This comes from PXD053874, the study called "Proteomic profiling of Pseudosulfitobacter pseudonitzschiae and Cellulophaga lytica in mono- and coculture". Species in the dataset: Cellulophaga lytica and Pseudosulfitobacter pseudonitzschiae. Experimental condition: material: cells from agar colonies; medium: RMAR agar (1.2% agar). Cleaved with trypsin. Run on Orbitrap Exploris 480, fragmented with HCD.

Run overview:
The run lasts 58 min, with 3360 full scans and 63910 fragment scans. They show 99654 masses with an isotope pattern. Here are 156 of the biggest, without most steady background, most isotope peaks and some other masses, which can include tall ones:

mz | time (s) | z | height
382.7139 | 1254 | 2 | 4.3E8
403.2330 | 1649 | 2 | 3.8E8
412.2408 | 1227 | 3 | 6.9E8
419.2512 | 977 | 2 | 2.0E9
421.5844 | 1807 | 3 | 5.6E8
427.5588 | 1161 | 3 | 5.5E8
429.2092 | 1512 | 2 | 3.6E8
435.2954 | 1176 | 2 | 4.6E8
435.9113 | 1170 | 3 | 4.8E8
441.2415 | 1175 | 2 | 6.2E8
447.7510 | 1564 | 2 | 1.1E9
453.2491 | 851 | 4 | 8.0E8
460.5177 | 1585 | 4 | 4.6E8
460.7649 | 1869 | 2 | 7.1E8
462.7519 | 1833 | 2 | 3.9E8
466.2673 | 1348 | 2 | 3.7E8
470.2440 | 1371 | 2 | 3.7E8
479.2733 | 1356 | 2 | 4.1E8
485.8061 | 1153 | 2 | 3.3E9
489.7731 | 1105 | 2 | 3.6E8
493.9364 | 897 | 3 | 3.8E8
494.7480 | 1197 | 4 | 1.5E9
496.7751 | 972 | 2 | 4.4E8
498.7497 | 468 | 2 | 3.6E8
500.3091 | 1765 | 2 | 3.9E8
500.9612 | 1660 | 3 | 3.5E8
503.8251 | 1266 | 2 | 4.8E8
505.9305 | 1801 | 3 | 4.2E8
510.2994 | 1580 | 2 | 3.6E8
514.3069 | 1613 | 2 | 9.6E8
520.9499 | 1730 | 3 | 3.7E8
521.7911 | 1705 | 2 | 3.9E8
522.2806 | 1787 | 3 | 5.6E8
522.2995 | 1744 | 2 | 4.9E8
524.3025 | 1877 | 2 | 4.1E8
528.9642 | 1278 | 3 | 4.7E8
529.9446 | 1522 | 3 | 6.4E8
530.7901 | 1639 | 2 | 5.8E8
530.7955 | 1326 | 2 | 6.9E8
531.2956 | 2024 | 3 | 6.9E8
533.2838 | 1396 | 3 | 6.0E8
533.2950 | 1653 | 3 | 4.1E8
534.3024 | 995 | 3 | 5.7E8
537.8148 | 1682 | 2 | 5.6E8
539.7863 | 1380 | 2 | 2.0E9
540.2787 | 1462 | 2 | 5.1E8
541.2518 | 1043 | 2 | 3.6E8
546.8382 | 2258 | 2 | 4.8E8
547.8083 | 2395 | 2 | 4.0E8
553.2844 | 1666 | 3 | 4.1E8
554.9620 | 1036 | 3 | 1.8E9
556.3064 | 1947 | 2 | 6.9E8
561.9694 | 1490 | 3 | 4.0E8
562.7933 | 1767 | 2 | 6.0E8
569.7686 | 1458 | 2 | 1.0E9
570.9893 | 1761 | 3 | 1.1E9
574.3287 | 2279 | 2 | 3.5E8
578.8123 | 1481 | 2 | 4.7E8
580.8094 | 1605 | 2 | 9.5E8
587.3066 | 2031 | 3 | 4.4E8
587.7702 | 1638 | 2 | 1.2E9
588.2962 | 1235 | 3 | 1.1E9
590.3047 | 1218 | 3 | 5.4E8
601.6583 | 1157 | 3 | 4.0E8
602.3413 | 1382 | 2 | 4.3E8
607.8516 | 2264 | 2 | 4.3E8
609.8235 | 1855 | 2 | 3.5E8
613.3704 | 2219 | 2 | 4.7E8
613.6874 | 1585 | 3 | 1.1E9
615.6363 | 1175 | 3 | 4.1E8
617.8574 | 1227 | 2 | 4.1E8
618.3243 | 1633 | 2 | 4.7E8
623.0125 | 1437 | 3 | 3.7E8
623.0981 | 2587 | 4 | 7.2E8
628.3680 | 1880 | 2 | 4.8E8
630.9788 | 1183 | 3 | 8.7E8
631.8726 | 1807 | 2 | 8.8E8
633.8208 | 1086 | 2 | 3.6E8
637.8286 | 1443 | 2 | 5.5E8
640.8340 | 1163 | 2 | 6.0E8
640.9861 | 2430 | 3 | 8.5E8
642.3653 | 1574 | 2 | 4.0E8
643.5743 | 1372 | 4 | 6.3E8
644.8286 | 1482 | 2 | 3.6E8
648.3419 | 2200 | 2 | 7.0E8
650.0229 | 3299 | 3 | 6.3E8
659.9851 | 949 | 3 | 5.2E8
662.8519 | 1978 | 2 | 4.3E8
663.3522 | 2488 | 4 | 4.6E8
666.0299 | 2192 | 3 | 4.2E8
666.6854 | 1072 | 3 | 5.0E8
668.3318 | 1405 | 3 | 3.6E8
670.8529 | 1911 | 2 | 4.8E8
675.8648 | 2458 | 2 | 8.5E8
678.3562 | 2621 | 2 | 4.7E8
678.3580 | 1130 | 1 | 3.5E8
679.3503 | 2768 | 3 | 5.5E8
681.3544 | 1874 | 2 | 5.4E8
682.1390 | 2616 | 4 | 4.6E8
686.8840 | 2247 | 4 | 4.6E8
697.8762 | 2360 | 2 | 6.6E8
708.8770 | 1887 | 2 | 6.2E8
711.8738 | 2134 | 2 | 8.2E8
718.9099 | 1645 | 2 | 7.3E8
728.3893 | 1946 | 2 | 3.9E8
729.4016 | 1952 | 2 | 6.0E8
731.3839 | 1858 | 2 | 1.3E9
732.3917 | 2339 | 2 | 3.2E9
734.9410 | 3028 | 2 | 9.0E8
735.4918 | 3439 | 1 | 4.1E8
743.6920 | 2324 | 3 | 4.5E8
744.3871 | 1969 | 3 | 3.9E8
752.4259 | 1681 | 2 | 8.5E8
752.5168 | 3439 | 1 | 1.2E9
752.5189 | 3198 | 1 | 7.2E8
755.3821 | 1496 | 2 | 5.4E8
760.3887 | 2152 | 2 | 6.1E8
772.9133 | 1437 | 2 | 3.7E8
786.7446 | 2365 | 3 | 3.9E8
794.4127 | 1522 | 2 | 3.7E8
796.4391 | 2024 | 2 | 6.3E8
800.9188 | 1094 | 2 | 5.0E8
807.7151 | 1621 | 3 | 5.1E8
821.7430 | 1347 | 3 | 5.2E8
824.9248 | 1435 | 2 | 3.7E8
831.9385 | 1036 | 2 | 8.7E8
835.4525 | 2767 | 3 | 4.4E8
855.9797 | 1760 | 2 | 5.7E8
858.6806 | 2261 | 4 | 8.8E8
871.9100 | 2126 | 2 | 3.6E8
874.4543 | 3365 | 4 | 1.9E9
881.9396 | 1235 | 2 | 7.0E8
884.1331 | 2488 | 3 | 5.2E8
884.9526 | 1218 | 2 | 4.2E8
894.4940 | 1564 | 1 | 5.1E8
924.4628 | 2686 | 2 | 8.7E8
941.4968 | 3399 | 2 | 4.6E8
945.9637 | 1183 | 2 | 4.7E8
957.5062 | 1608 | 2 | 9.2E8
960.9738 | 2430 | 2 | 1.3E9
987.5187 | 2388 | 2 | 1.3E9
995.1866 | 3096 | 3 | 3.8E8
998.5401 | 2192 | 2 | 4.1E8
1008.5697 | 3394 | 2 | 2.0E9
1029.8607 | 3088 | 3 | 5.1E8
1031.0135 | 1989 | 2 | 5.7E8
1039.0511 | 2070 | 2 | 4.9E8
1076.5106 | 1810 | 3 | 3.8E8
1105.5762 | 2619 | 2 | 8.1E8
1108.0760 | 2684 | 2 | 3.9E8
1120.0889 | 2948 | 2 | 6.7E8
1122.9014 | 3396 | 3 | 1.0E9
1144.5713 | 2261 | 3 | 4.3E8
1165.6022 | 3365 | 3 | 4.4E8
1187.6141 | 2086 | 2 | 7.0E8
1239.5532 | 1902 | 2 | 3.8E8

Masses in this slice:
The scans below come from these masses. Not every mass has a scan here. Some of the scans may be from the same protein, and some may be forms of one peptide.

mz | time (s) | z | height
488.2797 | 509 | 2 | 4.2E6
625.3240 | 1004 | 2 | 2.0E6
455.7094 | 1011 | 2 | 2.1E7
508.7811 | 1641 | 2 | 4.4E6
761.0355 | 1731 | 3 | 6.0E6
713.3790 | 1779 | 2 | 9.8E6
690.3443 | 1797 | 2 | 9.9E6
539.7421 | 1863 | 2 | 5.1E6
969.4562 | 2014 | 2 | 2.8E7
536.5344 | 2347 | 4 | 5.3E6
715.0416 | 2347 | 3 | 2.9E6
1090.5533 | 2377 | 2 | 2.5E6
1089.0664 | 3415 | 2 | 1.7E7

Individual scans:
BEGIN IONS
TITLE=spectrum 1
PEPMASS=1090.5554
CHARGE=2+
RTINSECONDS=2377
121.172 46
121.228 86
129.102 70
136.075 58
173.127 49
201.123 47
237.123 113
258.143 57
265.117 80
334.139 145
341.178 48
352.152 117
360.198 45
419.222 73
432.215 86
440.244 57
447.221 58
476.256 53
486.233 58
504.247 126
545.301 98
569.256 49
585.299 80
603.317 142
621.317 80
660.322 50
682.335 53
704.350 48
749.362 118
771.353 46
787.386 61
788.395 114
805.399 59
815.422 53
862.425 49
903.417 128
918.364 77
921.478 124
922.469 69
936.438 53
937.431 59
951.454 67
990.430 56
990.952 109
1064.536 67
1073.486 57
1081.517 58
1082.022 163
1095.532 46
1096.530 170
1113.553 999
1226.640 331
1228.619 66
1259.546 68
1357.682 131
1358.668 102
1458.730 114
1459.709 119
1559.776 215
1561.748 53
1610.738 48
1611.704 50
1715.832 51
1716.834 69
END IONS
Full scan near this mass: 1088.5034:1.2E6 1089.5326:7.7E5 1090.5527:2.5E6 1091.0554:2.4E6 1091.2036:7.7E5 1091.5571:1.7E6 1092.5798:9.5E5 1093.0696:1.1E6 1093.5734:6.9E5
Fragment matches:
129.10 → y1-H2O
136.08 → imm. Y
173.13 → internal-SL-CO
201.12 → internal-SL
237.12 → a2
258.14 → internal-SLG
265.12 → b2
334.14 → b3-H2O
352.15 → b3
432.22 → y4
447.22 → b4-H2O
504.25 → b5-H2O
545.30 → y5
569.26 → internal-PIDQD
603.32 → b6-H2O
621.32 → b6
660.32 → y6
704.35 → b7-H2O
771.35 → y7-NH3
788.40 → y7
805.40 → b8-H2O
903.42 → y8
936.44 → b9-H2O
1082.02 → precursor-NH3(2+)
1095.53 → y10-H2O
1096.53 → y10-NH3
1113.55 → y10
1226.64 → y11
1357.68 → y12
1458.73 → y13
1559.78 → y14
1715.83 → y16
1716.83 → y16 isotope
Leading candidate: TYSLGVTTMLPIDQDLNNGK, 99%
From: Transporter (Celly_0908, F0RDJ2)

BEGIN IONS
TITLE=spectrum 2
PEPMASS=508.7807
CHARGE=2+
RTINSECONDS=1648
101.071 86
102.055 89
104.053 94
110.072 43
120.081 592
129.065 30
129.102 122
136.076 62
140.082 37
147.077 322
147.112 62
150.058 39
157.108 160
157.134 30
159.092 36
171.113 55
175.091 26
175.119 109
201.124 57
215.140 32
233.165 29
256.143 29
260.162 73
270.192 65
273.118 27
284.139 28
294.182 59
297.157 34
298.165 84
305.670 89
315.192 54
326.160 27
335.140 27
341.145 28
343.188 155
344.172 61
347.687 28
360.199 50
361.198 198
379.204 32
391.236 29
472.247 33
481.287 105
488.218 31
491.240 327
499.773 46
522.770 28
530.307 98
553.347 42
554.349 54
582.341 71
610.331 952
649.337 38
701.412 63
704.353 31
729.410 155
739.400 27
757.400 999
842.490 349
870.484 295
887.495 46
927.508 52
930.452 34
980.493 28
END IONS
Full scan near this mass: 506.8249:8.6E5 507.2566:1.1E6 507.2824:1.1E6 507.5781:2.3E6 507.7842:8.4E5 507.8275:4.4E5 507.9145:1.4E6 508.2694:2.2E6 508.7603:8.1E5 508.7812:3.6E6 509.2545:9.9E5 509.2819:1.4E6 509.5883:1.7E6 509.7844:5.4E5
Fragment matches: -
Leading candidate: unknown

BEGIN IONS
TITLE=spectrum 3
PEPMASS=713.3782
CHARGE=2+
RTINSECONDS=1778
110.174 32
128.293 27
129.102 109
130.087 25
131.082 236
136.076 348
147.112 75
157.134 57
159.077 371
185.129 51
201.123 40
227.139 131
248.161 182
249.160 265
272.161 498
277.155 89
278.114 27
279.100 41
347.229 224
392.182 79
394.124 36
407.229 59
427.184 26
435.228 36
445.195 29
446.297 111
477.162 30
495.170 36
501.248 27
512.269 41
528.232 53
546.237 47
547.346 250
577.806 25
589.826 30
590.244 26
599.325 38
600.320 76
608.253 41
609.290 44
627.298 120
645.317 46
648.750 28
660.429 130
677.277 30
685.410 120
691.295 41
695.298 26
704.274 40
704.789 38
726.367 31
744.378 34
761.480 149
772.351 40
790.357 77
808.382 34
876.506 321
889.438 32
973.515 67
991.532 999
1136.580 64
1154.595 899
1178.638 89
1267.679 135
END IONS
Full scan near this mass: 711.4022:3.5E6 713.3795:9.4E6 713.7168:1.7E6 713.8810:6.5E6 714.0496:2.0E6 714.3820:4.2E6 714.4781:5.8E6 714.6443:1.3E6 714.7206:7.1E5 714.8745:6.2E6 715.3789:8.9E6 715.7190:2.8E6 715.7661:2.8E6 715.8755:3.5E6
Fragment matches:
129.10 → y1-H2O
130.09 → y1-NH3
131.08 → a2
136.08 → imm. Y
147.11 → y1
157.13 → internal-AL-CO
159.08 → b2
185.13 → internal-AL
201.12 → internal-TV
248.16 → y2
249.16 → internal-LY-CO
272.16 → b3
277.16 → internal-LY
279.10 → internal-YD
347.23 → y3
392.18 → internal-LYD
394.12 → internal-YDD
407.23 → a4
435.23 → b4
445.20 → internal-DDTI
446.30 → y4
495.17 → internal-YDDT
547.35 → y5
577.81 → y10(2+)
660.43 → y6
761.48 → y7
876.51 → y8
973.52 → y9-H2O
991.53 → y9
1136.58 → y10-H2O
1154.60 → y10
1267.68 → y11
Leading candidate: SALYDDTITVVTK, 99%
From: 4-hydroxybenzoyl-CoA thioesterase (Celly_3303, F0RFA3)

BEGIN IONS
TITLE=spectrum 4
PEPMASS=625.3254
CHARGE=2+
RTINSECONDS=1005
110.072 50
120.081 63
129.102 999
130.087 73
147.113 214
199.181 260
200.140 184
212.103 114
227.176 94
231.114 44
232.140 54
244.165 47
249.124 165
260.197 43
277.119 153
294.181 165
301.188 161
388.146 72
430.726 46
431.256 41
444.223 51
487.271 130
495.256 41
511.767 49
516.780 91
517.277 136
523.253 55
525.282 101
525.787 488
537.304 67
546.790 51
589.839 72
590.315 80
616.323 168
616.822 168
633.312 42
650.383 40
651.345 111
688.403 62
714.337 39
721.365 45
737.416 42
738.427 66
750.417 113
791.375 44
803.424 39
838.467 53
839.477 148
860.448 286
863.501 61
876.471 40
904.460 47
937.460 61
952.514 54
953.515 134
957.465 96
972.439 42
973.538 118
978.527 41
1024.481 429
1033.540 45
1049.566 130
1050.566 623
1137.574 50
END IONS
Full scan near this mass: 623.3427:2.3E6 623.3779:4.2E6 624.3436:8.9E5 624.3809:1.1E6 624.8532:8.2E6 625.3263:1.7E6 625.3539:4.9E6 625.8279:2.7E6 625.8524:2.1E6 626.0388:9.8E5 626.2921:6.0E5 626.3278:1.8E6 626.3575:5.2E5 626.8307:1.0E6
Fragment matches:
120.08 → imm. F
129.10 → y1-H2O
130.09 → y1-NH3
147.11 → y1
249.12 → a2
260.20 → y2
277.12 → b2
430.73 → y8(2+)
431.26 → y4
487.27 → y9(2+)
616.32 → precursor-H2O(2+)
616.82 → precursor-H2O(2+) isotope
688.40 → y6
803.42 → y7
860.45 → y8
972.44 → b9-H2O
973.54 → y9
Leading candidate: EFIGDEKGNLK, 99%
From: Glutamate synthase, NADH/NADPH, small subunit (Celly_2034, F0RDU5)
Probably co-isolated: AKPNTSIYNIK [z=2] - b2 200.14, y4 537.30, y5 650.38, y6 737.42, y7 838.47, y8 952.51, y9 1049.57

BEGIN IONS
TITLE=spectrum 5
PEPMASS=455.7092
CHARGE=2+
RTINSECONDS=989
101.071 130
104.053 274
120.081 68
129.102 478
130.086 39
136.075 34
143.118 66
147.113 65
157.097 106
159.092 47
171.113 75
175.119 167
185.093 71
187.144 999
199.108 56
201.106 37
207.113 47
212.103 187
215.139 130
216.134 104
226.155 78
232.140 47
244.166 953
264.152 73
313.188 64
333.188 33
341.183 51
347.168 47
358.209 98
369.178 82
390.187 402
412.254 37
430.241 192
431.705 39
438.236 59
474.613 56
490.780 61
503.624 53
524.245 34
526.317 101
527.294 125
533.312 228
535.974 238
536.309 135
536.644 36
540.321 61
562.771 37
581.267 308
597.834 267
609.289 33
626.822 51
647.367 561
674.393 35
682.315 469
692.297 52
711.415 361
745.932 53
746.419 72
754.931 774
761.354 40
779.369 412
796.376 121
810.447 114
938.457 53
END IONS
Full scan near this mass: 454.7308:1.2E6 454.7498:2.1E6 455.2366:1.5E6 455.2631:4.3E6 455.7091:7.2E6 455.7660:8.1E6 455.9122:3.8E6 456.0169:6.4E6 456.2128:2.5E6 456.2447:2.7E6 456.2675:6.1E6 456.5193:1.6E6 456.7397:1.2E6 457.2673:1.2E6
Fragment matches:
104.05 → imm. M
120.08 → imm. F
175.12 → y1
201.11 → a2
390.19 → y7(2+)
524.25 → y4
581.27 → y5
682.32 → y6
761.35 → y7-H2O
779.37 → y7
Leading candidate: MPTGSFDR, 99%
From: Transporter (Celly_0908, F0RDJ2)
Probably co-isolated: TLPSKVEVRPSVPPSAR [z=4] - b2 215.14, y3 333.19, y4 430.24, y5 527.29, y8 810.45

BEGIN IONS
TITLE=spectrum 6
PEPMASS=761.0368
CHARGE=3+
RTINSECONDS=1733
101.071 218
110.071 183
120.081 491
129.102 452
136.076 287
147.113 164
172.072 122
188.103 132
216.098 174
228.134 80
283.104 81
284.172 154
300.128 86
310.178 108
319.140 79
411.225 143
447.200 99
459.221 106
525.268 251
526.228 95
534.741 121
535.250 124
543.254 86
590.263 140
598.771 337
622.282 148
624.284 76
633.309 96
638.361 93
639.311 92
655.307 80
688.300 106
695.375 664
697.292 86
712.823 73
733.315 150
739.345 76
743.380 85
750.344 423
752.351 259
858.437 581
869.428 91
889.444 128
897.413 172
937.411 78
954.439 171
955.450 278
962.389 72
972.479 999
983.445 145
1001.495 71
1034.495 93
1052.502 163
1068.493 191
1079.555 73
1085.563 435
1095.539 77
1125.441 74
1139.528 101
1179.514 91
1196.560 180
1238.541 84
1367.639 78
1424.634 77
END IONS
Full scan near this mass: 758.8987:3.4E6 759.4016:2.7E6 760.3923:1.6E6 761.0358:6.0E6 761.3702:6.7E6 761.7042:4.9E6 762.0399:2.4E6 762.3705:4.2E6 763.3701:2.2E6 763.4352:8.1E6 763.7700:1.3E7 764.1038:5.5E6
Fragment matches:
101.07 → imm. Q
120.08 → imm. F
129.10 → y1-H2O
136.08 → imm. Y
147.11 → y1
172.07 → internal-GN
188.10 → a2
216.10 → b2
228.13 → internal-LN
310.18 → y2
319.14 → internal-FGN
411.23 → y3
447.20 → internal-QFGN
459.22 → b4
525.27 → y4
526.23 → b9-NH3(2+)
534.74 → b9(2+)
535.25 → internal-KDYQ
590.26 → b10-NH3(2+)
598.77 → b10(2+)
622.28 → b5
655.31 → b11(2+)
695.38 → y6
733.32 → b6-NH3
750.34 → b6
858.44 → y7
897.41 → b7
937.41 → b8-NH3
954.44 → b8
955.45 → y8-NH3
972.48 → y8
1085.56 → y9
1179.51 → b10-NH3
Leading candidate: NTKDYQFGNQLNYGLNTYK, 99%
From: Transporter (Celly_0908, F0RDJ2)

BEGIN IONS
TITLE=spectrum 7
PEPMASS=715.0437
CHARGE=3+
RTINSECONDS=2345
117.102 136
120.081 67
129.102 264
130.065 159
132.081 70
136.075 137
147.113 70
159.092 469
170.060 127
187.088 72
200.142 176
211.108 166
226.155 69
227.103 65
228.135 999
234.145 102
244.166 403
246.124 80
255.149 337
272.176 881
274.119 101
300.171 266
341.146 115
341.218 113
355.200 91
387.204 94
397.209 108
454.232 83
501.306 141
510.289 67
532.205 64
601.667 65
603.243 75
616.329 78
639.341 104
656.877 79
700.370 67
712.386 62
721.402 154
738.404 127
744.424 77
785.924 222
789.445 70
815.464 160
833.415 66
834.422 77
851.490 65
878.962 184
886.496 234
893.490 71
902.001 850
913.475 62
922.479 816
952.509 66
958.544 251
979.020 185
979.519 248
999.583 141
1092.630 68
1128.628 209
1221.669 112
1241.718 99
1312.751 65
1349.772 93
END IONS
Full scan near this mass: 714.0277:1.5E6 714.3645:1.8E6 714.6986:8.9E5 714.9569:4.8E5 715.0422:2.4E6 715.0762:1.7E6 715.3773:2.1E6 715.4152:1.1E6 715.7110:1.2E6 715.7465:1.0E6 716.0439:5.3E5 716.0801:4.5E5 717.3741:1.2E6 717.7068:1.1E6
Fragment matches:
129.10 → y1-H2O
147.11 → y1
159.09 → imm. W
226.16 → y2-H2O
227.10 → internal-EP
244.17 → y2
246.12 → internal-SW-CO
272.18 → a2
274.12 → internal-SW
300.17 → b2
355.20 → y3-H2O
387.20 → b3
501.31 → y4
532.21 → internal-SWEE
616.33 → y5
656.88 → y12(2+)
721.40 → y13(2+)
744.42 → y6
785.92 → y14(2+)
815.46 → y7
878.96 → y15(2+)
886.50 → y8
913.48 → y16-H2O(2+)
922.48 → y16(2+)
979.02 → y17(2+)
979.52 → y17(2+) isotope
999.58 → y9
1128.63 → y10
1241.72 → y11
1312.75 → y12
Leading candidate: WLSWEEAIELAAKDKEPK, 99%
From: Spermatogenesis-associated protein 20-like TRX domain-containing protein (Celly_0107, F0RFY2)
Probably co-isolated: VQIPENIKEQLIVELYSK [z=3] - b2 228.14, y2 234.15, b3 341.22, y3 397.21, y5 639.34, y6 738.40, y7 851.49, y9 1092.63, y10 1221.67, y11 1349.77

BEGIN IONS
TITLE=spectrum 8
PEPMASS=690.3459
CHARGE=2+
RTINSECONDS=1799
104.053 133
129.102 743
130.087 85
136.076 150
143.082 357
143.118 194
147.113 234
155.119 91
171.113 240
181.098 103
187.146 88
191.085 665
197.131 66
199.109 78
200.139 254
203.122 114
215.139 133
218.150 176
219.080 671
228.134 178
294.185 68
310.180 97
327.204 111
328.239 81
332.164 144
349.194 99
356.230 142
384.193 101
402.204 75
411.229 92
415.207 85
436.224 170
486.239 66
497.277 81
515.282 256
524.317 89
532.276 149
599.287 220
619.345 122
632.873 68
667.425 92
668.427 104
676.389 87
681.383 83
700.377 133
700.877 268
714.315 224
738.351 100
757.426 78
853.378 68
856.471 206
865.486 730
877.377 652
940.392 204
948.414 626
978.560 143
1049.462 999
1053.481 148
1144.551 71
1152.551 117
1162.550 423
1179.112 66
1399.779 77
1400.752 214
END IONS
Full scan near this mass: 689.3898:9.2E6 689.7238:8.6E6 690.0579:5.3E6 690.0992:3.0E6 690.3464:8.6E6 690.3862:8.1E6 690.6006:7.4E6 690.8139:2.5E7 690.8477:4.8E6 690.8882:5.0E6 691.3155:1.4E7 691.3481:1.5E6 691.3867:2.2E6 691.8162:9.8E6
Fragment matches: -
Leading candidate: unidentified

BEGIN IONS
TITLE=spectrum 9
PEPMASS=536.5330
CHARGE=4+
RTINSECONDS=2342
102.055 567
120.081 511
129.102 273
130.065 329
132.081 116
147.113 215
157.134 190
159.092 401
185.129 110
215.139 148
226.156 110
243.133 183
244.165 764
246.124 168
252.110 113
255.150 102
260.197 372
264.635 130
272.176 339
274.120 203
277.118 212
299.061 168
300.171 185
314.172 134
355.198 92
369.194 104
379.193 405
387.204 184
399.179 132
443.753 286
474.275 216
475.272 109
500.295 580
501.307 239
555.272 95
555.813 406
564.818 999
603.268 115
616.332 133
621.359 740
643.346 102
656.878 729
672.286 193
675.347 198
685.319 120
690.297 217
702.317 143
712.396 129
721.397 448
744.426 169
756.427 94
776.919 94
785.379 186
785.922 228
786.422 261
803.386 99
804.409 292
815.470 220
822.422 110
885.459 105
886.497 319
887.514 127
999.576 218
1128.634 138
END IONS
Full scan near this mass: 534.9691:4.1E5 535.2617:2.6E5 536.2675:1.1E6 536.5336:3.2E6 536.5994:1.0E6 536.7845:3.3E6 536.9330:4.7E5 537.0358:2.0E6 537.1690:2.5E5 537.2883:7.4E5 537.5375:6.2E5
Same neutral mass as scan 7, at another charge and at about the same time. Recurring here: that scan's y6, y7, y8, y9, y10, y12(2+), y13(2+) and y14(2+).
Fragment matches:
102.06 → imm. E
129.10 → y1-H2O
147.11 → y1
157.13 → internal-AI-CO
159.09 → imm. W
185.13 → internal-AI
215.14 → internal-IE-CO
226.16 → y2-H2O
243.13 → internal-IE
244.17 → y2
246.12 → internal-SW-CO
272.18 → a2
274.12 → internal-SW
300.17 → b2
314.17 → internal-EAI
355.20 → y3-H2O
369.19 → b3-H2O
387.20 → b3
443.75 → y8(2+)
500.30 → y9(2+)
501.31 → y4
555.27 → b4-H2O
555.81 → y10-H2O(2+)
564.82 → y10(2+)
616.33 → y5
621.36 → y11(2+)
656.88 → y12(2+)
702.32 → b5
712.40 → y13-H2O(2+)
721.40 → y13(2+)
744.43 → y6
776.92 → y14-H2O(2+)
785.92 → y14(2+)
786.42 → y14(2+) isotope
815.47 → y7
886.50 → y8
999.58 → y9
1128.63 → y10
Leading candidate: WLSWEEAIELAAKDKEPK, 99%
From: Spermatogenesis-associated protein 20-like TRX domain-containing protein (Celly_0107, F0RFY2)

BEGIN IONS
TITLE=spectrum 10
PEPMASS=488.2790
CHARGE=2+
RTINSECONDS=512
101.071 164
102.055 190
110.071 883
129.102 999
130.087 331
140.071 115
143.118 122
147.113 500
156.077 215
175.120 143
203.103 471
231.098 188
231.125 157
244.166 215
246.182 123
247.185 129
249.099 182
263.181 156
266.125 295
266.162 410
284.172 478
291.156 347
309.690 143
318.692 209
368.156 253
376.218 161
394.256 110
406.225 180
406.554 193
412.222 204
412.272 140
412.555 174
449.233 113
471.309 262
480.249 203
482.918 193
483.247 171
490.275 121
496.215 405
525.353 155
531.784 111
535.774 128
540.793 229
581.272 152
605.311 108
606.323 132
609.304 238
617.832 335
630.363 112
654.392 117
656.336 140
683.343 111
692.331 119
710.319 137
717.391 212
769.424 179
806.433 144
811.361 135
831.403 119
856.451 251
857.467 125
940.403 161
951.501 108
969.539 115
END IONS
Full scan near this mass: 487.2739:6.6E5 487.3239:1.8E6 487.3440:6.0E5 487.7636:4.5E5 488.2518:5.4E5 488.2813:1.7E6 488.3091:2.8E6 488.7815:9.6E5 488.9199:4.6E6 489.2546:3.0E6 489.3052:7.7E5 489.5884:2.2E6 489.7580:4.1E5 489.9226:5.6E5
Fragment matches: -
Leading candidate: none found
Seems to contain ions of: TEHQISDEIKHK [z=3] - y1 147.11, b2 231.10, y2 284.17, b3 368.16, b4 496.22, y4 525.35, b5 609.30, y5 654.39, y6 769.42, b7 811.36, y7 856.45, b8 940.40, y8 969.54

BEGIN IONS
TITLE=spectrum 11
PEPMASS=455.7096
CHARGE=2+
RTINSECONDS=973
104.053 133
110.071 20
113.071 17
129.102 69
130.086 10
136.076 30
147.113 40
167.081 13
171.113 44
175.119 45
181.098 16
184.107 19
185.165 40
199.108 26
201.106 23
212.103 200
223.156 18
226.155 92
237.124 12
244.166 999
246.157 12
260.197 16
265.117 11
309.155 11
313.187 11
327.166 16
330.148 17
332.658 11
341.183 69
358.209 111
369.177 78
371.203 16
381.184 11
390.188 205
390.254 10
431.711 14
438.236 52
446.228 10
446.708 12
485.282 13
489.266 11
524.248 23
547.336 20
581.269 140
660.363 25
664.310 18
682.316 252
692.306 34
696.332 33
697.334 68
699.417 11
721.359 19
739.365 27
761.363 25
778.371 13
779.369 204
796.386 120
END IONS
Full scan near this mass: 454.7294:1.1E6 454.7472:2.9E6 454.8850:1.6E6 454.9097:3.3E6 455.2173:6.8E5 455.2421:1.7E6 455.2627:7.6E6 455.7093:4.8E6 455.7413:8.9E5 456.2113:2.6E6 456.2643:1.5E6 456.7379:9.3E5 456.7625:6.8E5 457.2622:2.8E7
Same precursor as scan 5 and at about the same time. Recurring here: scan 5's y1, y4, y5, y6, y7 and y7(2+).
Fragment matches:
104.05 → imm. M
175.12 → y1
201.11 → a2
330.15 → b3
332.66 → y6-H2O(2+)
381.18 → y7-H2O(2+)
390.19 → y7(2+)
524.25 → y4
581.27 → y5
664.31 → y6-H2O
682.32 → y6
761.36 → y7-H2O
779.37 → y7
Leading candidate: MPTGSFDR, 99%
From: Transporter (Celly_0908, F0RDJ2)

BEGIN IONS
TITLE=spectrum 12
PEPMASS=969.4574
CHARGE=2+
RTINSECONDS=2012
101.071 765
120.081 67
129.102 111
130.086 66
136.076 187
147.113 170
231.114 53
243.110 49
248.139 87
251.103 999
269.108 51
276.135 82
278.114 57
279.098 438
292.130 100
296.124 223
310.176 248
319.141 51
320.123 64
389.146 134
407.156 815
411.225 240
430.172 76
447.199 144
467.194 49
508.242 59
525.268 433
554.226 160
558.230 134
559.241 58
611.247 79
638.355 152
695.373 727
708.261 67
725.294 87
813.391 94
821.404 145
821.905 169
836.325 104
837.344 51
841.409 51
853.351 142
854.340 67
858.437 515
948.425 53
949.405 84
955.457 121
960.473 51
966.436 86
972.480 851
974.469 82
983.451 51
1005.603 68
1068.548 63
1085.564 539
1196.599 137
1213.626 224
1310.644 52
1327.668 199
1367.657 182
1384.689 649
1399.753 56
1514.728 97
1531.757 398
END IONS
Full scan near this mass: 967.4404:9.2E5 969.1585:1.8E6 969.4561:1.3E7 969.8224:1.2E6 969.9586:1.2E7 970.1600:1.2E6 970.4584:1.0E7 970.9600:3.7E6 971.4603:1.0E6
Relative to scan 6, the neutral mass is about 343.19 Da lighter. Recurring here: scan 6's y1, y2, y3, y4, y6, y7, y8 and y9. Shifted by that mass: scan 6's b5 to 279.10 (b2 here), b6 to 407.16 (b3 here), b7 to 554.23 (b4 here), b8 to 611.25 (b5 here).
Fragment matches:
101.07 → imm. Q
120.08 → imm. F
129.10 → y1-H2O
130.09 → y1-NH3
136.08 → imm. Y
147.11 → y1
243.11 → internal-NQ
248.14 → internal-QF-CO
251.10 → a2
276.14 → internal-QF
278.11 → internal-NY
279.10 → b2
292.13 → internal-YQ
310.18 → y2
319.14 → internal-FGN
389.15 → b3-H2O
407.16 → b3
411.23 → y3
447.20 → internal-QFGN
508.24 → y4-NH3
525.27 → y4
554.23 → b4
611.25 → b5
638.36 → y5
695.37 → y6
708.26 → b6-NH3
725.29 → b6
821.40 → y14-H2O(2+)
821.91 → y14-NH3(2+)
836.33 → b7-NH3
841.41 → y7-NH3
853.35 → b7
858.44 → y7
948.43 → b8-H2O
949.41 → b8-NH3
955.46 → y8-NH3
966.44 → b8
972.48 → y8
1085.56 → y9
1196.60 → y10-NH3
1213.63 → y10
1310.64 → y11-NH3
1327.67 → y11
1367.66 → y12-NH3
1384.69 → y12
1514.73 → y13-NH3
1531.76 → y13
Leading candidate: DYQFGNQLNYGLNTYK, 99%
From: Transporter (Celly_0908, F0RDJ2)

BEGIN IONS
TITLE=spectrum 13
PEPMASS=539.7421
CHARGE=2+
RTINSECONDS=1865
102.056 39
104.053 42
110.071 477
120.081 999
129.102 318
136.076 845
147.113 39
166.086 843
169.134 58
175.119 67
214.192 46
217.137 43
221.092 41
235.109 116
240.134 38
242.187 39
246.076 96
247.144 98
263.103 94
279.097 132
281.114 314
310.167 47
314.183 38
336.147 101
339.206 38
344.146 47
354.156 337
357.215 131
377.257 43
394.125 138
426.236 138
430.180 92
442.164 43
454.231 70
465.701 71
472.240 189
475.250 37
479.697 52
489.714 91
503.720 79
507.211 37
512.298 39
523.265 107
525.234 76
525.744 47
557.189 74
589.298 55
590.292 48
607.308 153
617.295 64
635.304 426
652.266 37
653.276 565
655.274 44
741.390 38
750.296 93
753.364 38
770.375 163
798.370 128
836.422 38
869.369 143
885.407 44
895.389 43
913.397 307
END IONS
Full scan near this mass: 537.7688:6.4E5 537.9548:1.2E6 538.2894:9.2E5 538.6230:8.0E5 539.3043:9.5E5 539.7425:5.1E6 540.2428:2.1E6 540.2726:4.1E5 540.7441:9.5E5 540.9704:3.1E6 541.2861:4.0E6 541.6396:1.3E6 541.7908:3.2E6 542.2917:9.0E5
Fragment matches:
120.08 → imm. F
136.08 → imm. Y
166.09 → y1
214.19 → a2
242.19 → b2
263.10 → y2-H2O
279.10 → internal-DY
281.11 → y2
339.21 → b3-H2O
344.15 → internal-IDD
357.22 → b3
394.13 → internal-DDY
442.16 → internal-DYY
454.23 → b4-H2O
472.24 → b4
507.21 → internal-IDDY
557.19 → internal-DDYY
607.31 → a5
617.30 → b5-H2O
635.30 → b5
770.38 → a6
798.37 → b6
885.41 → a7
895.39 → b7-H2O
913.40 → b7
Leading candidate: KIDDYYDF, 99%
From: 4-hydroxybenzoyl-CoA thioesterase (Celly_3303, F0RFA3)

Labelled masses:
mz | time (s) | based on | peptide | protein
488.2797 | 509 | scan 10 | unknown | -
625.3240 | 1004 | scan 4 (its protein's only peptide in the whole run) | EFIGDEKGNLK | Glutamate synthase, NADH/NADPH, small subunit (F0RDU5) (rests on one peptide)
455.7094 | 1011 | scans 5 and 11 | MPTGSFDR | Transporter (F0RDJ2)
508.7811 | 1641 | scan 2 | unknown | -
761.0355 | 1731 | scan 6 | NTKDYQFGNQLNYGLNTYK | Transporter (F0RDJ2)
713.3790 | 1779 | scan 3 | SALYDDTITVVTK | 4-hydroxybenzoyl-CoA thioesterase (F0RFA3)
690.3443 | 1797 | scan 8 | unknown | -
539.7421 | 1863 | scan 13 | KIDDYYDF | 4-hydroxybenzoyl-CoA thioesterase (F0RFA3)
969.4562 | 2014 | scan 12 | DYQFGNQLNYGLNTYK | Transporter (F0RDJ2)
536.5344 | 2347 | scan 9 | WLSWEEAIELAAKDKEPK | Spermatogenesis-associated protein 20-like TRX domain-containing protein (F0RFY2)
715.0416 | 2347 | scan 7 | WLSWEEAIELAAKDKEPK | Spermatogenesis-associated protein 20-like TRX domain-containing protein (F0RFY2)
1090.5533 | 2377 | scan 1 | TYSLGVTTMLPIDQDLNNGK | Transporter (F0RDJ2)
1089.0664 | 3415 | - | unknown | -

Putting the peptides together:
- Scans 1, 5, 6, 11 and 12: 4 peptides of Transporter (Celly_0908, F0RDJ2). These scans cover residues 158-165, 212-230 and 281-300 of its 315 residues.
- Scans 3 and 13: 2 peptides of 4-hydroxybenzoyl-CoA thioesterase (Celly_3303, F0RFA3). These scans cover residues 67-79 and 129-136 of its 136 residues.